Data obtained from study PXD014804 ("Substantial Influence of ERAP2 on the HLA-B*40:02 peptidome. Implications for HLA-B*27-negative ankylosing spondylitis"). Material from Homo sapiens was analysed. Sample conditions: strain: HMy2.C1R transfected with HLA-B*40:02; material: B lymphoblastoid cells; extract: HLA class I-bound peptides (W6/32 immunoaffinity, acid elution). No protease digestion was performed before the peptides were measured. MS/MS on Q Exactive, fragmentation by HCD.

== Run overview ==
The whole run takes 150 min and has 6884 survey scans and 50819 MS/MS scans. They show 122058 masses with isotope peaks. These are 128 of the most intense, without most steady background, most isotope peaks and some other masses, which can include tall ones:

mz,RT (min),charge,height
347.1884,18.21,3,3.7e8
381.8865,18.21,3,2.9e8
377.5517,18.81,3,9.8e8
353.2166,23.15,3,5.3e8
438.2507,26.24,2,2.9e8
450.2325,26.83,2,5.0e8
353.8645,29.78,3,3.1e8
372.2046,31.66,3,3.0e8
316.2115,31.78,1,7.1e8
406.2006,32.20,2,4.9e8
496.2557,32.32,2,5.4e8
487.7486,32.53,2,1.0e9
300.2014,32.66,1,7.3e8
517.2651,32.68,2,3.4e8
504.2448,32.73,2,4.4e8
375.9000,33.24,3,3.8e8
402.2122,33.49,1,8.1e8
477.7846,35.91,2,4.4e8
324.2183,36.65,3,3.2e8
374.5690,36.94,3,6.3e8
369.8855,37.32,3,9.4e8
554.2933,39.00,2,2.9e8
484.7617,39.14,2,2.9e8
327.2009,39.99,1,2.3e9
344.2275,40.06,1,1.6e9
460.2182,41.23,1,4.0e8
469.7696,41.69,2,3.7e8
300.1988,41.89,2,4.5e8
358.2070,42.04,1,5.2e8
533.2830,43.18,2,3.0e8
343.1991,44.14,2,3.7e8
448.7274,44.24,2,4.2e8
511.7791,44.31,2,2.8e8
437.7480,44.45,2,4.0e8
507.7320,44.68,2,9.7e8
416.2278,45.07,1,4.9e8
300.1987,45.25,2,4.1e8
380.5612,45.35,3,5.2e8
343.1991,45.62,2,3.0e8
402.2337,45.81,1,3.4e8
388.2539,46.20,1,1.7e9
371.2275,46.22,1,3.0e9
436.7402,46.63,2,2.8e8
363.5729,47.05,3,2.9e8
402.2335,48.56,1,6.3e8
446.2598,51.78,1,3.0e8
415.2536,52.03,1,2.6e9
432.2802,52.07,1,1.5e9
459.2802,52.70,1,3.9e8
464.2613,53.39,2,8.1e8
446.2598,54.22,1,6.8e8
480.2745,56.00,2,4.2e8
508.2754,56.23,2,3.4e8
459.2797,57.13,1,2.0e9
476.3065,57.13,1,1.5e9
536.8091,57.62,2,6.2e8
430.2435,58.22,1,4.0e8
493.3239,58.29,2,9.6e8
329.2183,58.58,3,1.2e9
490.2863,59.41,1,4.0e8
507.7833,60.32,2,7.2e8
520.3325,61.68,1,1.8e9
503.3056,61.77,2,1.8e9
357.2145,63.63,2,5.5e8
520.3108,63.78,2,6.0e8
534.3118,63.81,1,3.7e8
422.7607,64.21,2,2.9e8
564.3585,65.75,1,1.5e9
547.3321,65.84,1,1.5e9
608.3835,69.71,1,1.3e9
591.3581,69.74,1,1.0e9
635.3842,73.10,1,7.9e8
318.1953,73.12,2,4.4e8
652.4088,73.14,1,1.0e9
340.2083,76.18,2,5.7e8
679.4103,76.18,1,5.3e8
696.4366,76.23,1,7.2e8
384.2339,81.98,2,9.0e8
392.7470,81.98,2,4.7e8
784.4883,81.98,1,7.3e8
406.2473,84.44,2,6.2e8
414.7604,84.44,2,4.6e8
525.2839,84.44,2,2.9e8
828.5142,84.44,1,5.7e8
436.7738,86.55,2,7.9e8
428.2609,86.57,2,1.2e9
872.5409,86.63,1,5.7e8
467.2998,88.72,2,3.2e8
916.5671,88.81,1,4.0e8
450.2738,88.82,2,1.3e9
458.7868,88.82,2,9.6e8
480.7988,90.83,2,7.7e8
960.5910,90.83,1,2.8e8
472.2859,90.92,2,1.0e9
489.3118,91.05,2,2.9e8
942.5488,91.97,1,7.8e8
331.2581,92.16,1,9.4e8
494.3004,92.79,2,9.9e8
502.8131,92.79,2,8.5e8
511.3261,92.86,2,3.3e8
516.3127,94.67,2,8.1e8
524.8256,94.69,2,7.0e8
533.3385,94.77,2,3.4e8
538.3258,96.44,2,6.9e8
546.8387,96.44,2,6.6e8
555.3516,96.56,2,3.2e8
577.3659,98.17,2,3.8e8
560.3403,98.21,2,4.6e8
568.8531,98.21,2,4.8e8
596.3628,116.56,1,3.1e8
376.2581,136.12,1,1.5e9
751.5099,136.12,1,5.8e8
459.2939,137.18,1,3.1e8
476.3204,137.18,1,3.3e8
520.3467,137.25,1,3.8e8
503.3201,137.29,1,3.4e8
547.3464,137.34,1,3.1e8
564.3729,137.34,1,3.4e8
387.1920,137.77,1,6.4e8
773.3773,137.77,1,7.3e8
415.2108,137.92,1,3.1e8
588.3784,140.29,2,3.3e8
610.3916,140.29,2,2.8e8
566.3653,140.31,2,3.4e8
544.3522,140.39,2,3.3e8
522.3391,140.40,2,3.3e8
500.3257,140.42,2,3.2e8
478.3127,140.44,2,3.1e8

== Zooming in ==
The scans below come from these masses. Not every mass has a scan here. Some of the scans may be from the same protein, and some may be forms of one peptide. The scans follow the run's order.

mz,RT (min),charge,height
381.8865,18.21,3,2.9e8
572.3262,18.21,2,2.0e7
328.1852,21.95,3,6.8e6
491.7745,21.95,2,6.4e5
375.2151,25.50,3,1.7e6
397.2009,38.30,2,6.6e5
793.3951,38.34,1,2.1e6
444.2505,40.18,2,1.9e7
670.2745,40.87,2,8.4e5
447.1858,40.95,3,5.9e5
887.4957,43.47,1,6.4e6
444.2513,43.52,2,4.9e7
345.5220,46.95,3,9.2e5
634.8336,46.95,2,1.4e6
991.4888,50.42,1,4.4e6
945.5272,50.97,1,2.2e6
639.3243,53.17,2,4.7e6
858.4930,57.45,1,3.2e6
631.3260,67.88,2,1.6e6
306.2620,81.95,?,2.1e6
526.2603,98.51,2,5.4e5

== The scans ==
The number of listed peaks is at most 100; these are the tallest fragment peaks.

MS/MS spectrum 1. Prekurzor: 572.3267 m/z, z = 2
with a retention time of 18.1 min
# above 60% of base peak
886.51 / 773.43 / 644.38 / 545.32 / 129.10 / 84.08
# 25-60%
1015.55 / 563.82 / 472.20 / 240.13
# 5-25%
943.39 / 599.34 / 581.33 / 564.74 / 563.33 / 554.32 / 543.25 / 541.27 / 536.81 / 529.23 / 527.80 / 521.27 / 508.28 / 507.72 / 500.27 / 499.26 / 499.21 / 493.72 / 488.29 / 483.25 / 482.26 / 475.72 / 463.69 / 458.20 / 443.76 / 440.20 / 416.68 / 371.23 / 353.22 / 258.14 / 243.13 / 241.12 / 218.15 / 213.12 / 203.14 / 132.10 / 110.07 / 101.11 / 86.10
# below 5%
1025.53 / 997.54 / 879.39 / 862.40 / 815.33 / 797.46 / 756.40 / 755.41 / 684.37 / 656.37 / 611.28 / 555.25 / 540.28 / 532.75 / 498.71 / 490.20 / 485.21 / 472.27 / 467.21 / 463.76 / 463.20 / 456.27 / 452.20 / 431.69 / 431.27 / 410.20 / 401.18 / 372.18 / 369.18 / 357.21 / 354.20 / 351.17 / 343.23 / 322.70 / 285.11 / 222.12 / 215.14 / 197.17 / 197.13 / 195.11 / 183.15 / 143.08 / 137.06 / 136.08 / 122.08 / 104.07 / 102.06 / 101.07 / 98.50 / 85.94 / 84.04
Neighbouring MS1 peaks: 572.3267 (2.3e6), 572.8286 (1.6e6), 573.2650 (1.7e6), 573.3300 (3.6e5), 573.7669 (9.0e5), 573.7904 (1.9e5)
Fragment annotation: {"y2 +KA": 218.15, "y4 +GR": 431.27, "y5 +G": 488.29, "y6 +G": 545.32, "y7 +V": 644.38, "y7(2+)": 322.70, "y8 +E": 773.43, "y9 +I": 886.51, "y9(2+)": 443.76, "y10 +E": 1015.55, "y10(2+)": 508.28, "b2 +KE": 258.14, "b3 +I": 371.23, "b4 +E": 500.27, "b5 +V": 599.34, "b9(2+)": 463.76, "b10(2+) +K": 527.80, "y8-H2O": 755.41, "y8-NH3": 756.40, "y10-H2O": 997.54, "b2-H2O": 240.13, "b2-NH3": 241.12, "b3-H2O": 353.22, "b3-NH3": 354.20, "b4-H2O": 482.26, "b4-NH3": 483.25, "b5-H2O": 581.33, "a1": 101.11, "a3": 343.23, "a4": 472.27, "p-H2O(2+)": 563.33, "p-NH3(2+)": 563.82, "internal EI-CO": 215.14, "internal EI": 243.13, "internal EIE": 372.18, "immonium E-H2O": 84.04, "immonium K-NH3": 84.08, "immonium L/I": 86.10, "immonium E": 102.06}
Top candidate: KEIEVGGGRKA
P(correct): 99%
Source protein: Small ribosomal subunit protein eS7 (RPS7, P62081)

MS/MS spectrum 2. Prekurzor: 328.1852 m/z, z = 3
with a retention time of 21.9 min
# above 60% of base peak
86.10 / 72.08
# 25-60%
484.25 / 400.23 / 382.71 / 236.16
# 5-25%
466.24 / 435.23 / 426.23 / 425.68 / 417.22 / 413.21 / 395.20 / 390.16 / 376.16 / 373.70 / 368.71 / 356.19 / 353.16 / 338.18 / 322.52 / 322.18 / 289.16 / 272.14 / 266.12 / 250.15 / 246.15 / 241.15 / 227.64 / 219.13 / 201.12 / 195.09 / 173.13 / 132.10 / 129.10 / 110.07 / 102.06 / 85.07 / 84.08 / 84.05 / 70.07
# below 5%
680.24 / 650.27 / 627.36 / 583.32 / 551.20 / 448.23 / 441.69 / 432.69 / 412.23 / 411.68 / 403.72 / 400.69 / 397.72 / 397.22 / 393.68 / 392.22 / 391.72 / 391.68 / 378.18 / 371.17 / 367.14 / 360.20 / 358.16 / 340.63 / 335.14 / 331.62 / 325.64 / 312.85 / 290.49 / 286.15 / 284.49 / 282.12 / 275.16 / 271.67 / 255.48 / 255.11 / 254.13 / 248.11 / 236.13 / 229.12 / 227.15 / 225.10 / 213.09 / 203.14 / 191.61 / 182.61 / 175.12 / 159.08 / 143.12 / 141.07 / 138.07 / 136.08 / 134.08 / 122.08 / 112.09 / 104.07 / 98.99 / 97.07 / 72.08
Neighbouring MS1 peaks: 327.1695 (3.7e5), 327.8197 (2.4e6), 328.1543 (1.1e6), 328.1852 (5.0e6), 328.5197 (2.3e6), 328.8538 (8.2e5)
Fragment annotation: {"y1 +L": 132.10, "y2 +S": 219.13, "y3 +H": 356.19, "y4 +G": 413.21, "y5 +A": 484.25, "y6 +V": 583.32, "b2 +RD": 272.14, "b3 +K": 400.23, "b4(2+) +V": 250.15, "b6 +AG": 627.36, "b7(2+) +H": 382.71, "b8(2+) +S": 426.23, "y2-H2O": 201.12, "y3-H2O": 338.18, "y4-H2O": 395.20, "y5-H2O": 466.24, "b2-H2O": 254.13, "b2-NH3": 255.11, "b3-H2O(2+)": 191.61, "b4-H2O(2+)": 241.15, "b7-H2O(2+)": 373.70, "b8-H2O(2+)": 417.22, "p-H2O(3+)": 322.18, "internal GH": 195.09, "internal HS": 225.10, "internal AGH": 266.12, "internal GHS": 282.12, "internal AGHS": 353.16, "immonium V": 72.08, "immonium K-NH3": 84.08, "immonium L/I": 86.10, "immonium H": 110.07, "immonium R-NH3": 112.09}
Top candidate: RDKVAGHSL
P(correct): 99%
Source protein: ELAV-like protein 1 (ELAVL1, Q15717)

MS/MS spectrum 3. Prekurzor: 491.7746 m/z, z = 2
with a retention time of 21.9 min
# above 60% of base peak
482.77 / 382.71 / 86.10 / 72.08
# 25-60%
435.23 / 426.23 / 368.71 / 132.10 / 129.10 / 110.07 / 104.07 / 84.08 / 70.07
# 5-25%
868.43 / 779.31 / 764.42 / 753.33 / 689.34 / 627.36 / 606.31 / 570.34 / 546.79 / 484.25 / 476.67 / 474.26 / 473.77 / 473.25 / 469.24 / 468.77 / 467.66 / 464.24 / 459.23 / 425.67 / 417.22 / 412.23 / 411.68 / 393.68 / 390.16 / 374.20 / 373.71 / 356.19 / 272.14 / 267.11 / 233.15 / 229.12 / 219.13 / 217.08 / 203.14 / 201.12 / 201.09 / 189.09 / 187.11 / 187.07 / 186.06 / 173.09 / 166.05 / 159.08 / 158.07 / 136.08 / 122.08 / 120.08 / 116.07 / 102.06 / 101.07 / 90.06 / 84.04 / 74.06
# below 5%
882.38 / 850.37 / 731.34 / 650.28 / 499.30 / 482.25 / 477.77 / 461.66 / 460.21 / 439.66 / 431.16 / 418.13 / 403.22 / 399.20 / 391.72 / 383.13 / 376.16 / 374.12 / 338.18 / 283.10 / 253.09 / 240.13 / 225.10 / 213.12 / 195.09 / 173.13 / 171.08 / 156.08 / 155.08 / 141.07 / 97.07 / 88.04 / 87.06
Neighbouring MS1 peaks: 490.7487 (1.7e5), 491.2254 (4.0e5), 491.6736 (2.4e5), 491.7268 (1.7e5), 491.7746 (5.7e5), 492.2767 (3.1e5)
The same neutral mass as scan 2, in a different charge state and at about the same time. Recurring here: that scan's b2, b6, b7(2+), b8(2+), y1, y2, y3 and y5.
Fragment annotation: {"y1 +L": 132.10, "y2 +S": 219.13, "y3 +H": 356.19, "y5 +AG": 484.25, "b2 +RD": 272.14, "b4 +KV": 499.30, "b5 +A": 570.34, "b6 +G": 627.36, "b7 +H": 764.42, "b7(2+)": 382.71, "b8(2+) +S": 426.23, "y2-H2O": 201.12, "y3-H2O": 338.18, "b7-H2O(2+)": 373.71, "b7-NH3(2+)": 374.20, "b8-H2O(2+)": 417.22, "p-H2O(2+)": 482.77, "internal GH": 195.09, "internal HS": 225.10, "immonium V": 72.08, "immonium K-NH3": 84.08, "immonium L/I": 86.10, "immonium D": 88.04, "immonium H": 110.07}
Top candidate: RDKVAGHSL
P(correct): 99%
Source protein: ELAV-like protein 1 (ELAVL1, Q15717)
Probably mixed in: VEM(ox)HHEAL [z=2] - y2 203.14, b2 229.12, y4 469.24, b5 650.28, y6 753.33, b6 779.31, y7 882.38

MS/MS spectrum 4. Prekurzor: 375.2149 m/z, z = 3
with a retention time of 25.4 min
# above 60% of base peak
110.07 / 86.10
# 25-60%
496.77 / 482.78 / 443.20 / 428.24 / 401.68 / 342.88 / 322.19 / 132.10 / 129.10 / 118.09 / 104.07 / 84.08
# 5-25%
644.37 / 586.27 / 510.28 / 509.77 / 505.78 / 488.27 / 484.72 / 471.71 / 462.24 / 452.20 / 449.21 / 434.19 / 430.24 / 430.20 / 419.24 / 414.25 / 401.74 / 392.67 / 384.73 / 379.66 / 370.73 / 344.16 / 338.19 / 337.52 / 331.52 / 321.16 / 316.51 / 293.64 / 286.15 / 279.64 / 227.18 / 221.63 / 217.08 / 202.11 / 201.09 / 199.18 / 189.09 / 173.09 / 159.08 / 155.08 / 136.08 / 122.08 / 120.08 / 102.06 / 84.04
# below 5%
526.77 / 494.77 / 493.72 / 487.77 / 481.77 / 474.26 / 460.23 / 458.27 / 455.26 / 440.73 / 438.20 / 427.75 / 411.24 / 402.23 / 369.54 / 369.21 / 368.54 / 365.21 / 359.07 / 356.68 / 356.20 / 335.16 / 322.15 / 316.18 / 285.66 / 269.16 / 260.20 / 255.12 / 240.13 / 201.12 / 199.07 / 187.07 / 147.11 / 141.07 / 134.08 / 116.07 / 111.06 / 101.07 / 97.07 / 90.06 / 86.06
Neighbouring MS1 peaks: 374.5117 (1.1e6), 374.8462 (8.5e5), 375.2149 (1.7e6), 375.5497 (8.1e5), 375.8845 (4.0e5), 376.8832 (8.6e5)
Fragment annotation: {"y1 +L": 132.10, "y2 +H": 269.16, "y3 +S": 356.20, "y4 +V": 455.26, "b2 +RE": 286.15, "b3(2+) +R": 221.63, "b4(2+) +Q": 285.66, "b6(2+) +VV": 384.73, "b7(2+) +S": 428.24, "b8(2+) +H": 496.77, "y7-NH3(2+)": 411.24, "b7-H2O(2+)": 419.24, "b8-H2O(2+)": 487.77, "p-H2O(3+)": 369.21, "p-NH3(3+)": 369.54, "immonium E-H2O": 84.04, "immonium L/I": 86.10, "immonium Q": 101.07, "immonium E": 102.06, "immonium H": 110.07}
Top candidate: RERQVVSHL
P(correct): 99%
Source protein: 17-beta-hydroxysteroid dehydrogenase type 6 (HSD17B6, O14756)

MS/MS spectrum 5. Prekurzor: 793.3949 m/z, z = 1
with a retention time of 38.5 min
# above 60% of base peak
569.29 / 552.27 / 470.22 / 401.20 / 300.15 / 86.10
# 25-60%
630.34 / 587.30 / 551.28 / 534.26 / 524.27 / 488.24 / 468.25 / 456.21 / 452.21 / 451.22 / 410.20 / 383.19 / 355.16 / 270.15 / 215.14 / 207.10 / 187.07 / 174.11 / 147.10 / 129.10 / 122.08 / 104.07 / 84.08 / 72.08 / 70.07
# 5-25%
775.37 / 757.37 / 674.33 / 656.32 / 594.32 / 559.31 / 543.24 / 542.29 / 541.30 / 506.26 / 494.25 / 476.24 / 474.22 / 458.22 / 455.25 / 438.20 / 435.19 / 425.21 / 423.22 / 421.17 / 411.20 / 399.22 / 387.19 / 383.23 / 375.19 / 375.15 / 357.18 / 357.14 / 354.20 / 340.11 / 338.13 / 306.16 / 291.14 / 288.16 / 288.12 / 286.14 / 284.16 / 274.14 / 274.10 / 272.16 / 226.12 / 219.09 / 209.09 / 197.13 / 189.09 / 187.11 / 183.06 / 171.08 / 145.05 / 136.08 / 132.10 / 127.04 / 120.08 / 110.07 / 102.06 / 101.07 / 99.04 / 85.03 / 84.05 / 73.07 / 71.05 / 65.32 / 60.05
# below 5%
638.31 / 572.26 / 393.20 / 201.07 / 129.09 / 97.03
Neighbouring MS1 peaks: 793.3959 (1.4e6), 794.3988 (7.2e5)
Fragment annotation: {"y2 +ST": 207.10, "y3 +V": 306.16, "y4 +S": 393.20, "y5 +T": 494.25, "b2 +GE": 187.07, "b3 +I": 300.15, "b4 +T": 401.20, "b5 +S": 488.24, "b6 +V": 587.30, "b7 +S": 674.33, "y2-H2O": 189.09, "y3-H2O": 288.16, "y4-H2O": 375.19, "y5-H2O": 476.24, "b4-H2O": 383.19, "b5-H2O": 470.22, "b6-H2O": 569.29, "b7-H2O": 656.32, "a3": 272.16, "a6": 559.31, "internal SVS": 274.14, "immonium S": 60.05, "immonium V": 72.08, "immonium E-H2O": 84.05, "immonium L/I": 86.10, "immonium E": 102.06}
Top candidate: GEITSVST
P(correct): 99%
Source protein: Negative elongation factor C/D (NELFCD, Q8IXH7)

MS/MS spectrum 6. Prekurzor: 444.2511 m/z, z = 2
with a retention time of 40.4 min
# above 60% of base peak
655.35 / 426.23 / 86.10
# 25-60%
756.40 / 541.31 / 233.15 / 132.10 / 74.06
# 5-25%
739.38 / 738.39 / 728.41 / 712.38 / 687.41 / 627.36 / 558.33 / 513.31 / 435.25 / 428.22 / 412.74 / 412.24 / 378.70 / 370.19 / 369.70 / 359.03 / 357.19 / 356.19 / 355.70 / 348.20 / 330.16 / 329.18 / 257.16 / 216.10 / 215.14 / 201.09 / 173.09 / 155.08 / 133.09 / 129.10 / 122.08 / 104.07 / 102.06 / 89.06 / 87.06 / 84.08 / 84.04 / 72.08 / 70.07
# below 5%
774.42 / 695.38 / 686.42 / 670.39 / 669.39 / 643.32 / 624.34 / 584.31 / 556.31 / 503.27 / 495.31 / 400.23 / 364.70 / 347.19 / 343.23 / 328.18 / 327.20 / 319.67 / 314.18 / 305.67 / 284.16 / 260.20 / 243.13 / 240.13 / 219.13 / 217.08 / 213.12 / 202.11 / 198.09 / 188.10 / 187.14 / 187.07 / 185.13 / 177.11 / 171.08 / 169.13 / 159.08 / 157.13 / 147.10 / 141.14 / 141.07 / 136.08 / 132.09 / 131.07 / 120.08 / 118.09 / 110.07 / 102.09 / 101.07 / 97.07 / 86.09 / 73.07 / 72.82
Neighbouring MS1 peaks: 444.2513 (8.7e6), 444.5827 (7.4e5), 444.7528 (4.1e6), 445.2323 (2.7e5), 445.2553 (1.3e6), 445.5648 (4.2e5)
Fragment annotation: {"y1 +L": 132.10, "y2 +T": 233.15, "y3 +N": 347.19, "y6 +RAI": 687.41, "b2 +AE": 201.09, "b3 +R": 357.19, "b4 +A": 428.22, "b5 +I": 541.31, "b6 +N": 655.35, "b6(2+)": 328.18, "b7 +T": 756.40, "b7(2+)": 378.70, "y2-H2O": 215.14, "y3-H2O": 329.18, "y3-NH3": 330.16, "y6-H2O": 669.39, "y6-NH3": 670.39, "b6-NH3(2+)": 319.67, "b7-H2O": 738.39, "b7-H2O(2+)": 369.70, "b7-NH3(2+)": 370.19, "a2": 173.09, "a4": 400.23, "a5": 513.31, "a6": 627.36, "a7": 728.41, "p-H2O(2+)": 435.25, "internal AI-CO": 157.13, "internal AI": 185.13, "internal NT-CO": 188.10, "internal NT-H2O": 198.09, "internal NT": 216.10, "immonium T": 74.06, "immonium E-H2O": 84.04, "immonium L/I": 86.10, "immonium N": 87.06, "immonium E": 102.06}
Top candidate: AERAINTL
P(correct): 99%
Source protein: ELAV-like protein 1 (ELAVL1, Q15717)

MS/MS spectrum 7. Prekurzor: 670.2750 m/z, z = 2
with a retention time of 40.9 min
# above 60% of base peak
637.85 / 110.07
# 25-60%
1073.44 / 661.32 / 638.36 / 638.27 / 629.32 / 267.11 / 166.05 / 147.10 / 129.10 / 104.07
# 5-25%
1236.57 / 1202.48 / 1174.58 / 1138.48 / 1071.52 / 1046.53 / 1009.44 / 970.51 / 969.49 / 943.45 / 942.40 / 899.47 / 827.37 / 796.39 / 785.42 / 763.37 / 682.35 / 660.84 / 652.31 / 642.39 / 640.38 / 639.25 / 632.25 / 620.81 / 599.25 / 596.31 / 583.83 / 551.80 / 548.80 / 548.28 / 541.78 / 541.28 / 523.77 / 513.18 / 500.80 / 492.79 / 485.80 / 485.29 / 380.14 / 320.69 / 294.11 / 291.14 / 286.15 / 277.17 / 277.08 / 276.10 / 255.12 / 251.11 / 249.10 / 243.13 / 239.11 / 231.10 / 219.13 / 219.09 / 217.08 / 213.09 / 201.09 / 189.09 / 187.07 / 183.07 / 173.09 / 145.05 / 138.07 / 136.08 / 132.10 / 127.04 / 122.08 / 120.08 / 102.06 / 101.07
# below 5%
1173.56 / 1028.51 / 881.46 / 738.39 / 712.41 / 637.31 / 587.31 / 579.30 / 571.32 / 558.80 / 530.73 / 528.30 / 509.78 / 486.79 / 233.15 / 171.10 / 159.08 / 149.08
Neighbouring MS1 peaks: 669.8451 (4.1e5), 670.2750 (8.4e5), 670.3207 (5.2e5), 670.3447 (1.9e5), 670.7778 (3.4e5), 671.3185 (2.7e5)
Fragment annotation: {"y1 +M(ox)": 166.05, "y6": 827.37, "y7 +D": 942.40, "y8 +M": 1073.44, "y9 +E": 1202.48, "b2 +HE": 267.11, "b4 +MD": 513.18, "b8(2+)": 530.73, "y6-CH4SO": 763.37, "y8-CH4SO": 1009.44, "y9-CH4SO": 1138.48, "b2-H2O": 249.10, "b3-H2O": 380.14, "a2": 239.11, "internal DIRY": 548.28, "immonium E": 102.06, "immonium H": 110.07, "immonium Y": 136.08}
Top candidate: HEMDIRYDNM(ox)
P(correct): 99%
Source protein: Filamin-A (FLNA, P21333)

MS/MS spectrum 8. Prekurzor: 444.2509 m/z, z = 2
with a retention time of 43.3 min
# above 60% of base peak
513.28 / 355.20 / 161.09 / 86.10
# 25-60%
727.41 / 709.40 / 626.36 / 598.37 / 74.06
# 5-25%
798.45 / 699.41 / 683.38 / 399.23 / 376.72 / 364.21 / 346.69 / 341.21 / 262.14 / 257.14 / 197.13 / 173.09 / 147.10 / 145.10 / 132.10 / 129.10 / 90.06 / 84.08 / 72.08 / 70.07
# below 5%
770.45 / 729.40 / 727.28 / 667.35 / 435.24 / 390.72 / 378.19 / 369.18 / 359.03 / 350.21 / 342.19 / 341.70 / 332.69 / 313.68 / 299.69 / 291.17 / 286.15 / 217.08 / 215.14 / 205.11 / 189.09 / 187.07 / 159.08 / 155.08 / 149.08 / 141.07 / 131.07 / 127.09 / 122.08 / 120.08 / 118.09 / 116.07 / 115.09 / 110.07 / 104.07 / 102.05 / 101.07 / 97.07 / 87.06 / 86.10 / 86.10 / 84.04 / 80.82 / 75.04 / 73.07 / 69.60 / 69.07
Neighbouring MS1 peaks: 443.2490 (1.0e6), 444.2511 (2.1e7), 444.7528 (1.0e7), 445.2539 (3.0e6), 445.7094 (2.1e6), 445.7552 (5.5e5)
Fragment annotation: {"y1 +A": 90.06, "y2 +A": 161.09, "y3 +T": 262.14, "b2 +RE": 286.15, "b3 +L": 399.23, "b4 +N": 513.28, "b4(2+)": 257.14, "b5 +I": 626.36, "b5(2+)": 313.68, "b6 +T": 727.41, "b6(2+)": 364.21, "b7 +A": 798.45, "b6-H2O": 709.40, "b6-H2O(2+)": 355.20, "b7-H2O(2+)": 390.72, "a5": 598.37, "a6": 699.41, "a7": 770.45, "internal TA-CO": 145.10, "internal TA-H2O": 155.08, "internal TA": 173.09, "internal IT-H2O": 197.13, "internal IT": 215.14, "immonium T": 74.06, "immonium E-H2O": 84.04, "immonium L/I": 86.10, "immonium N": 87.06, "immonium E": 102.05}
Top candidate: RELNITAA
P(correct): 99%
Source protein: Small ribosomal subunit protein eS7 (RPS7, P62081)

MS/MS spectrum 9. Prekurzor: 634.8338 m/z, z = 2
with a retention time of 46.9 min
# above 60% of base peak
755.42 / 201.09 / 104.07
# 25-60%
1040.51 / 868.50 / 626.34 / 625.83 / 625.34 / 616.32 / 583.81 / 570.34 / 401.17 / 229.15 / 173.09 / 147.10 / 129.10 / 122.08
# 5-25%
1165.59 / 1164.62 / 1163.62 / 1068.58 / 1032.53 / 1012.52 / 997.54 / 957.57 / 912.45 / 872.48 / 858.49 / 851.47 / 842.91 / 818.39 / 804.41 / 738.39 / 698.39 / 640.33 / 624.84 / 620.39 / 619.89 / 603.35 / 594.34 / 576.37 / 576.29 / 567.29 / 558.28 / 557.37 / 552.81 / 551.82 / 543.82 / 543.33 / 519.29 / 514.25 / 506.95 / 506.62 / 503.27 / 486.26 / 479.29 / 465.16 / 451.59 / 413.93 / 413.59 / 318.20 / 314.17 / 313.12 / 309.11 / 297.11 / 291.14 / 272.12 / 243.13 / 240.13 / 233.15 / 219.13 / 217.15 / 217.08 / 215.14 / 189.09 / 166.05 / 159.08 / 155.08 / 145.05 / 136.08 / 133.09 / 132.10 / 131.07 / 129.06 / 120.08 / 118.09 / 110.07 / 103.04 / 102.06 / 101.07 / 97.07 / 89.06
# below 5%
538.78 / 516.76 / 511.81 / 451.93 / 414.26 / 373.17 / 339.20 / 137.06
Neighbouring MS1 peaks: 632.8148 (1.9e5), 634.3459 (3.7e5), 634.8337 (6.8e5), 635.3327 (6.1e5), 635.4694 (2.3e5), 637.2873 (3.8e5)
Fragment annotation: {"y1 +L": 132.10, "y2 +P": 229.15, "y5 +GRQ": 570.34, "y6 +Q": 698.39, "y7 +G": 755.42, "y8 +L": 868.50, "y9 +E": 997.54, "y10 +A": 1068.58, "b2 +AE": 201.09, "b3 +A": 272.12, "b4 +E": 401.17, "b5 +L": 514.25, "b9": 912.45, "b10 +Q": 1040.51, "y3-H2O": 339.20, "y7-NH3": 738.39, "y8-NH3": 851.47, "a2": 173.09, "a4": 373.17, "a5": 486.26, "a10": 1012.52, "p-H2O(2+)": 625.83, "internal AEL": 314.17, "immonium Q": 101.07, "immonium E": 102.06}
Top candidate: AEAELGQGRQPL
P(correct): 99%
Source protein: Mitochondrial ribosome-associated GTPase 2 (MTG2, Q9H4K7)

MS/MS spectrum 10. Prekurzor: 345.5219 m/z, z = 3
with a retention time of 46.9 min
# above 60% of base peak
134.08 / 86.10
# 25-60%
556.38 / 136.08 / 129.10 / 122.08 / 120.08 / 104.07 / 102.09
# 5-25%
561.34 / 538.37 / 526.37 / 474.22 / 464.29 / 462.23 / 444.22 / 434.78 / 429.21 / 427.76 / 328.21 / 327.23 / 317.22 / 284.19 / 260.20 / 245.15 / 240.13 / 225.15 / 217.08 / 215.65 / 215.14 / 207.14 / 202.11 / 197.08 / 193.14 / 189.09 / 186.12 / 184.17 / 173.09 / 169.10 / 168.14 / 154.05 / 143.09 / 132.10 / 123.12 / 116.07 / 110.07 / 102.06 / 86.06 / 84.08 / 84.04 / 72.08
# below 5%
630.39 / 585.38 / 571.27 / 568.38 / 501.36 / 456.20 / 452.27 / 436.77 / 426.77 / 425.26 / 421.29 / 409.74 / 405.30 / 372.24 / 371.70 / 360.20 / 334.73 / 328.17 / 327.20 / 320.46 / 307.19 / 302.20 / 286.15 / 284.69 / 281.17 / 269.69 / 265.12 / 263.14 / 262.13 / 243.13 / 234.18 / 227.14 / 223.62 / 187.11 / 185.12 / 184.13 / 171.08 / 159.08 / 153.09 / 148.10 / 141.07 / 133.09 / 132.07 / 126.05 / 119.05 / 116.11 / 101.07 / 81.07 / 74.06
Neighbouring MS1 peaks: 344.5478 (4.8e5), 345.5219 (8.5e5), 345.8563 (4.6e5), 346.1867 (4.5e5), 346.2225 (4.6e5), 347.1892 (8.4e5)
Fragment annotation: {"y1 +L": 132.10, "y2 +K": 260.20, "y3 +G": 317.22, "y4 +F": 464.29, "y5 +P": 561.34, "y5(2+)": 281.17, "y7(2+) +KE": 409.74, "b2 +SE": 217.08, "b3(2+) +K": 173.09, "b4 +E": 474.22, "b5 +P": 571.27, "a2": 189.09, "immonium E-H2O": 84.04, "immonium K-NH3": 84.08, "immonium L/I": 86.10, "immonium E": 102.06, "immonium F": 120.08}
Top candidate: SEKEPFGKL
P(correct): 99%
Source protein: Lysine-specific demethylase RSBN1L (RSBN1L, Q6PCB5)

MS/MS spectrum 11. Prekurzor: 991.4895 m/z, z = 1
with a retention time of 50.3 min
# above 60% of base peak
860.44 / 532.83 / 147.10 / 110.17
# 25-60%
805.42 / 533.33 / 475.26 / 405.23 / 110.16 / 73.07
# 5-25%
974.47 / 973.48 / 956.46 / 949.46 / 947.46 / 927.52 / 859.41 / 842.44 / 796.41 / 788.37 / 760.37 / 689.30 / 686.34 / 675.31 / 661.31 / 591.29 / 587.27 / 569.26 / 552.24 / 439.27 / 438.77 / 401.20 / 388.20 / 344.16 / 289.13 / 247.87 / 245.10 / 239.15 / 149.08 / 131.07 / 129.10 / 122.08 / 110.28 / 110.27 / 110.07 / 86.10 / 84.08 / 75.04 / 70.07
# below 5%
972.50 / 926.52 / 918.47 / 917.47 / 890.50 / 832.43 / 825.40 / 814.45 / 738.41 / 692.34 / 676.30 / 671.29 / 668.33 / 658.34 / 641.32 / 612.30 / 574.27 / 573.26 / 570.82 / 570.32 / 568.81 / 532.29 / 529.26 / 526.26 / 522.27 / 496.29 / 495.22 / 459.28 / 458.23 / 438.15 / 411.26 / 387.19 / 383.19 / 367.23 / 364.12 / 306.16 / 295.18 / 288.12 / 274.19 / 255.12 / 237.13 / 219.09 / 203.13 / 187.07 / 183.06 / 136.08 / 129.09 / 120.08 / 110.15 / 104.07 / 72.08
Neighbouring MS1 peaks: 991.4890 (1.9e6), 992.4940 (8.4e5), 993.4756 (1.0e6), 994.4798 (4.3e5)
Fragment annotation: {"y2 +RM": 306.16, "y3 +V": 405.23, "y5 +GE": 591.29, "y6 +T": 692.34, "y7 +I": 805.42, "b2 +GE": 187.07, "b4 +IT": 401.20, "b5 +G": 458.23, "b6 +E": 587.27, "b7 +V": 686.34, "b8 +R": 842.44, "y5-NH3": 574.27, "y6-NH3": 675.31, "b4-H2O": 383.19, "b6-H2O": 569.26, "b7-H2O": 668.33, "b8-NH3": 825.40, "a7": 658.34, "a8": 814.45, "p-H2O": 973.48, "p-NH3": 974.47, "internal TGEV": 387.19, "immonium V": 72.08, "immonium L/I": 86.10}
Top candidate: GEITGEVRM
P(correct): 65%
Other candidates: GELTGEVRM, 30%
Mass alone cannot separate the I and L versions.
Source protein: Filamin-A (FLNA, P21333) (or a close relative)

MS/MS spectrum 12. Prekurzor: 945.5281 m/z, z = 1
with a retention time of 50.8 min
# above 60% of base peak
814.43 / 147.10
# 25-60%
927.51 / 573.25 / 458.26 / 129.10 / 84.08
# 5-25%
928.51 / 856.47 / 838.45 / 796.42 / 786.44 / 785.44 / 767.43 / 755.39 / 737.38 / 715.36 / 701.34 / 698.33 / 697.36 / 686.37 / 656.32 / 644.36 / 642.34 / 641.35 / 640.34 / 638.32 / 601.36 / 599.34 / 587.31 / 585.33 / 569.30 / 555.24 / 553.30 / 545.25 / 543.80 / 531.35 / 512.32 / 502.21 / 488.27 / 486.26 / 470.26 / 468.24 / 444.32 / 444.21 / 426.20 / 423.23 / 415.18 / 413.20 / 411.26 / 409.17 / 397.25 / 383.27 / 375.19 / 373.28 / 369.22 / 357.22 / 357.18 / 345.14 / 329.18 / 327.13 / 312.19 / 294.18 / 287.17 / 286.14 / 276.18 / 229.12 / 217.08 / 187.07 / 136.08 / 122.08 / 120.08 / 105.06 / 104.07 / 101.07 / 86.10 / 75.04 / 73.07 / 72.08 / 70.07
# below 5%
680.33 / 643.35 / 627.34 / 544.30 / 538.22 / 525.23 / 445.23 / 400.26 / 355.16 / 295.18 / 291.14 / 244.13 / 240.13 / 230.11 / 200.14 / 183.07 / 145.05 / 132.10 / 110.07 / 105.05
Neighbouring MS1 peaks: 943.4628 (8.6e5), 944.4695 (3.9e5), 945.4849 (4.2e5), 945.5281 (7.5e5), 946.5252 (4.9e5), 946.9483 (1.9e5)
Fragment annotation: {"y1 +I": 132.10, "y3 +KL": 373.28, "y4 +A": 444.32, "y5 +S": 531.35, "b2 +GE": 187.07, "b3 +V": 286.14, "b4 +E": 415.18, "b5 +S": 502.21, "b6 +A": 573.25, "b7 +K": 701.34, "b8 +L": 814.43, "b6-H2O": 555.24, "b8-H2O": 796.42, "a6": 545.25, "a8": 786.44, "p-H2O": 927.51, "p-NH3": 928.51, "internal SAK": 287.17, "internal SAKL": 400.26, "immonium V": 72.08, "immonium K-NH3": 84.08, "immonium L/I": 86.10}
Top candidate: GEVESAKLI
P(correct): 99%
Source protein: ELAV-like protein 1 (ELAVL1, Q15717)

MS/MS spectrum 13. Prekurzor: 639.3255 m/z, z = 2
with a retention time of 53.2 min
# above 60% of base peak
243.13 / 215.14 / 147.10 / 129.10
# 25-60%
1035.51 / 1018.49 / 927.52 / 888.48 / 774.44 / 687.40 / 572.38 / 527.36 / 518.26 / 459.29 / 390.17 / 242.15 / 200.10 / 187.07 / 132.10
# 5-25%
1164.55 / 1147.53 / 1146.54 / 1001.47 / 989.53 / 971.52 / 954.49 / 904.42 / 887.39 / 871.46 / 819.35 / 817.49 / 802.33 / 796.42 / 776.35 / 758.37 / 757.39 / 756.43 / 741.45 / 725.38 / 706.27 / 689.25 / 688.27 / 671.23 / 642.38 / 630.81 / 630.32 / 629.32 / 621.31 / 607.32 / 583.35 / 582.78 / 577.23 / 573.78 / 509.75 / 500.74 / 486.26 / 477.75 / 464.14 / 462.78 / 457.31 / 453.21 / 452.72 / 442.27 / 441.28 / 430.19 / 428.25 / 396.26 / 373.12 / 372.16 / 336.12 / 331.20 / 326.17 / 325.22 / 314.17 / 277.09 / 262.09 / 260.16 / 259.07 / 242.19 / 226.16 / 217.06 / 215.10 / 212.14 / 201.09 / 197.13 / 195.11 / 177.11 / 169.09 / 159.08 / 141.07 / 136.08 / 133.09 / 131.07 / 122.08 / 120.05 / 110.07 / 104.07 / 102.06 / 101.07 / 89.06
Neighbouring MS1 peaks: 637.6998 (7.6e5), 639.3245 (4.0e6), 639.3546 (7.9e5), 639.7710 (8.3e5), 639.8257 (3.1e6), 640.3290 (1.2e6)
Fragment annotation: {"y1 +L": 132.10, "y2 +Q": 260.16, "y3 +A": 331.20, "y4 +K": 459.29, "y5 +L": 572.38, "y6 +D": 687.40, "y7 +S": 774.44, "y8 +N": 888.48, "y9 +M(ox)": 1035.51, "y9(2+)": 518.26, "y10 +E": 1164.55, "y10(2+)": 582.78, "b2 +LE": 243.13, "b3 +M(ox)": 390.17, "b6 +NSD": 706.27, "b7 +L": 819.35, "b9 +KA": 1018.49, "b9(2+)": 509.75, "b10 +Q": 1146.54, "b10(2+)": 573.78, "y2-H2O": 242.15, "y3-NH3": 314.17, "y4-H2O": 441.28, "y4-NH3": 442.27, "y7-H2O": 756.43, "y8-NH3": 871.46, "y9-CH4SO": 971.52, "y9-CH4SO(2+)": 486.26, "y10-NH3": 1147.53, "b3-CH4SO": 326.17, "b3-H2O": 372.16, "b6-H2O": 688.27, "b7-NH3": 802.33, "b9-CH4SO": 954.49, "b9-NH3": 1001.47, "b9-H2O(2+)": 500.74, "a2": 215.14, "p-CH4SO(2+)": 607.32, "p-H2O(2+)": 630.32, "p-NH3(2+)": 630.81, "internal AQ": 200.10, "internal LK": 242.19, "internal EM(ox)-H2O": 259.07, "internal M(ox)N": 262.09, "internal EM(ox)": 277.09, "internal DLKA": 428.25, "internal NSDL": 430.19, "internal M(ox)NSD": 464.14, "immonium Q": 101.07, "immonium E": 102.06}
Top candidate: LEM(ox)NSDLKAQL
P(correct): 99%
Source protein: Small ribosomal subunit protein eS7 (RPS7, P62081)

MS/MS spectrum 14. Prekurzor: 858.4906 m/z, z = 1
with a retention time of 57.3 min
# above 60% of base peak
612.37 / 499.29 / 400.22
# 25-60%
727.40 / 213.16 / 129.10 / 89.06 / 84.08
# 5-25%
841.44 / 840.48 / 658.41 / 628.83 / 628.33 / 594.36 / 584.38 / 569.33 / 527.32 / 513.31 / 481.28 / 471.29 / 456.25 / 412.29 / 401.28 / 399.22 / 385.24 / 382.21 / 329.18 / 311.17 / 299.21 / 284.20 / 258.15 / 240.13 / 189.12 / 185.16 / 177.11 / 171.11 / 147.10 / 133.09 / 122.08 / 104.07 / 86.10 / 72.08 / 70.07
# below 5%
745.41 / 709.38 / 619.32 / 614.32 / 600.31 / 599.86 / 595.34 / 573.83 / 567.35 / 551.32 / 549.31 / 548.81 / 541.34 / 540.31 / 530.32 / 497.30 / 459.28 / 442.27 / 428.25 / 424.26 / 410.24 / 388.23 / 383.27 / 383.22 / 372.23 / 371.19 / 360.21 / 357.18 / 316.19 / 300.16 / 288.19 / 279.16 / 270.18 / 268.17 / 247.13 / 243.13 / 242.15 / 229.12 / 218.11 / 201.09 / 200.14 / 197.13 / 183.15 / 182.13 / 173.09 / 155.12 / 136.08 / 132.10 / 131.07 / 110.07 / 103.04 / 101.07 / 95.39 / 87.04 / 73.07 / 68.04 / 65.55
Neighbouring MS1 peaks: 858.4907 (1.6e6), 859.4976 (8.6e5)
Fragment annotation: {"y1 +L": 132.10, "y2 +D": 247.13, "y3 +I": 360.21, "y4 +V": 459.28, "y5 +A": 530.32, "y6 +K": 658.41, "b2 +AE": 201.09, "b3 +K": 329.18, "b4 +A": 400.22, "b5 +V": 499.29, "b6 +I": 612.37, "b7 +D": 727.40, "y2-H2O": 229.12, "b4-H2O": 382.21, "b5-H2O": 481.28, "b6-H2O": 594.36, "b6-NH3": 595.34, "b7-H2O": 709.38, "a2": 173.09, "a4": 372.23, "a5": 471.29, "a6": 584.38, "p-H2O": 840.48, "internal AV": 171.11, "internal VI-CO": 185.16, "internal KA": 200.14, "internal VI": 213.16, "internal EK-H2O": 240.13, "internal EK": 258.15, "internal AVI": 284.20, "internal KAV": 299.21, "internal AVID": 399.22, "internal KAVI": 412.29, "internal EKAV": 428.25, "immonium V": 72.08, "immonium K-NH3": 84.08, "immonium L/I": 86.10}
Top candidate: AEKAVIDL
P(correct): 75%
Other candidates: EAKAVIDI, 25%
Different peptides fit this precursor.
Source protein: Splicing factor U2AF 35 kDa subunit (U2AF1, Q01081), if the peptide is right

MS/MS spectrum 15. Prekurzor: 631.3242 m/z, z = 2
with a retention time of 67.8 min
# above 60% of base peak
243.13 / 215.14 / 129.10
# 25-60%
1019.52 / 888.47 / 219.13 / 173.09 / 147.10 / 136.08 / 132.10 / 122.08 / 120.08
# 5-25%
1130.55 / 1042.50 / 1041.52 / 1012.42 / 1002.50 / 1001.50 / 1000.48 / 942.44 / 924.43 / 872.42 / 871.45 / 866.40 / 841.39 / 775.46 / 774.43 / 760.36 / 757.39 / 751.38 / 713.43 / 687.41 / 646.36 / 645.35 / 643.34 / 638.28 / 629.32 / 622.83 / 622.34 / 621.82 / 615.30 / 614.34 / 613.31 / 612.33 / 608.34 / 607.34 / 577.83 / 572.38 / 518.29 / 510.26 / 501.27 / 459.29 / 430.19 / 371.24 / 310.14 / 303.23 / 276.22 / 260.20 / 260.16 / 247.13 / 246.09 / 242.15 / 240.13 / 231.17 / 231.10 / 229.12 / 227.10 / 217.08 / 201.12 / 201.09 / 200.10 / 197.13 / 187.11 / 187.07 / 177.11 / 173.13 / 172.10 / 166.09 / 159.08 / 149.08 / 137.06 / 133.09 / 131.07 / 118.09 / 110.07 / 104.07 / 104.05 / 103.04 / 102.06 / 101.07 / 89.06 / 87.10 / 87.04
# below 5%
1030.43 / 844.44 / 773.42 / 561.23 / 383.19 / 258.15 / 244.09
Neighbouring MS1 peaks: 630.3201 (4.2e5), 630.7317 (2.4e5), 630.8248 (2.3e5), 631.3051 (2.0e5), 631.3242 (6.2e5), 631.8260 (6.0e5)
Compared with scan 13, this peptide measures about 16.00 Da lighter. The peaks in common include scan 13's b2, y1, y2, y4, y5, y6, y7 and y8. Moved by the same mass, divided by the ion's charge: that scan's b9 to 1002.50, b10 to 1130.55, y9 to 1019.52, y9(2+) to 510.26.
Fragment annotation: {"y1 +L": 132.10, "y2 +Q": 260.16, "y4 +KA": 459.29, "y5 +L": 572.38, "y6 +D": 687.41, "y7 +S": 774.43, "y8 +N": 888.47, "y9 +M": 1019.52, "y9(2+)": 510.26, "b2 +LE": 243.13, "b9": 1002.50, "b10 +Q": 1130.55, "y2-H2O": 242.15, "y8-NH3": 871.45, "y9-H2O": 1001.50, "y9-H2O(2+)": 501.27, "a2": 215.14, "immonium Q": 101.07, "immonium E": 102.06, "immonium M": 104.05}
Top candidate: LEMNSDLKAQL
P(correct): 99%
Source protein: Small ribosomal subunit protein eS7 (RPS7, P62081)

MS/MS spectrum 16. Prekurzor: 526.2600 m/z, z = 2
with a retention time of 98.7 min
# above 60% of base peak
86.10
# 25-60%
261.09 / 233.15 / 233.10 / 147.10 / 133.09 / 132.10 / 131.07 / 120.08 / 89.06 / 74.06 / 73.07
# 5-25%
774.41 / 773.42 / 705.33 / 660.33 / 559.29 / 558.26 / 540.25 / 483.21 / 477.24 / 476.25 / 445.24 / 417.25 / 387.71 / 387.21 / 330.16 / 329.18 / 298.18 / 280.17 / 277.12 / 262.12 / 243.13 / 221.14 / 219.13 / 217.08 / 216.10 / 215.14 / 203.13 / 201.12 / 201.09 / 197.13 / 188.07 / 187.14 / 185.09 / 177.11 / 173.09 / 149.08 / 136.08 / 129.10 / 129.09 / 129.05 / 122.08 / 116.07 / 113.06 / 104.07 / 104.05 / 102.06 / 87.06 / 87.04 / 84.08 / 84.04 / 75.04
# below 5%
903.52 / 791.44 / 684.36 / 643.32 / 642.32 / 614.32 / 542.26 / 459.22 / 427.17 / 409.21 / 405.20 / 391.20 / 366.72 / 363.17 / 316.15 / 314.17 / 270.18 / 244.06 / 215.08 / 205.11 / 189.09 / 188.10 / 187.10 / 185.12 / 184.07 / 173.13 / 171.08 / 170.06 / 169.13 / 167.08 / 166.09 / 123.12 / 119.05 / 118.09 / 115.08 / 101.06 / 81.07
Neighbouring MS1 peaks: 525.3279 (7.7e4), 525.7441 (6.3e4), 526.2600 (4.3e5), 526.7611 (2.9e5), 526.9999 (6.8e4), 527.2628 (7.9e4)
Fragment annotation: {"y1 +L": 132.10, "y2 +T": 233.15, "y7": 791.44, "b2 +ME": 261.09, "b5 +PSI": 558.26, "b6 +F": 705.33, "y2-H2O": 215.14, "y3-H2O": 329.18, "y3-NH3": 330.16, "y4-H2O": 476.25, "y4-NH3": 477.24, "y7-H2O": 773.42, "b4-H2O": 427.17, "b5-H2O": 540.25, "a2": 233.10, "internal PSI-H2O": 280.17, "internal PSI": 298.18, "internal FNT": 363.17, "internal PSIF": 445.24, "internal PSIFN": 559.29, "internal PSIFNT": 660.33, "immonium T": 74.06, "immonium E-H2O": 84.04, "immonium L/I": 86.10, "immonium N": 87.06, "immonium E": 102.06, "immonium M": 104.05, "immonium F": 120.08}
Top candidate: MEPSIFNTL
P(correct): 99%
Source protein: Negative elongation factor C/D (NELFCD, Q8IXH7)

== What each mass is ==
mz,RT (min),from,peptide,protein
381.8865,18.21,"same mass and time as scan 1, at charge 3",KEIEVGGGRKA,RPS7
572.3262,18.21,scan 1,KEIEVGGGRKA,RPS7
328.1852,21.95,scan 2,RDKVAGHSL,ELAVL1
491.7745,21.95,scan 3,RDKVAGHSL,ELAVL1
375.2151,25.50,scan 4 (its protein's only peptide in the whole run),RERQVVSHL,HSD17B6 (rests on one peptide)
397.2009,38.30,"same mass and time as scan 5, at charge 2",GEITSVST,NELFCD
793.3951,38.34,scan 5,GEITSVST,NELFCD
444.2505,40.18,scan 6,AERAINTL,ELAVL1
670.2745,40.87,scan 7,HEMDIRYDNM(ox),FLNA
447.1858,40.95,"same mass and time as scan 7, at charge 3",HEMDIRYDNM(ox),FLNA
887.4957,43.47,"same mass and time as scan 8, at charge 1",RELNITAA,RPS7
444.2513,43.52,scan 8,RELNITAA,RPS7
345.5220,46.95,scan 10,SEKEPFGKL,RSBN1L
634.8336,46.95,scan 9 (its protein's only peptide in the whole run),AEAELGQGRQPL,MTG2 (rests on one peptide)
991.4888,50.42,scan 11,GEITGEVRM (I or L uncertain),FLNA (or a close relative)
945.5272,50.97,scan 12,GEVESAKLI,ELAVL1
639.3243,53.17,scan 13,LEM(ox)NSDLKAQL,RPS7
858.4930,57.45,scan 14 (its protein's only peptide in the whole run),AEKAVIDL (uncertain),"U2AF1, if the peptide is right (rests on one peptide)"
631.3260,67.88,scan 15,LEMNSDLKAQL,RPS7
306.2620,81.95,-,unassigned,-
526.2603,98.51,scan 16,MEPSIFNTL,NELFCD

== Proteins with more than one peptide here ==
- Scans 1, 8, 13 and 15: 3 peptides of Small ribosomal subunit protein eS7 (RPS7, P62081). These scans cover residues 30-59 of its 194 residues.
- Scans 2, 3, 6 and 12: 3 peptides of ELAV-like protein 1 (ELAVL1, Q15717). These scans cover residues 44-61 and 74-81 of its 326 residues.
- Scans 5 and 16: 2 peptides of Negative elongation factor C/D (NELFCD, Q8IXH7). These scans cover residues 58-66 and 186-193 of its 590 residues.
- Scans 7 and 11: 2 peptides of Filamin-A (FLNA, P21333). These scans cover residues 1802-1810 and 1840-1849 of its 2647 residues. 1 of the peptides could also come from a close relative.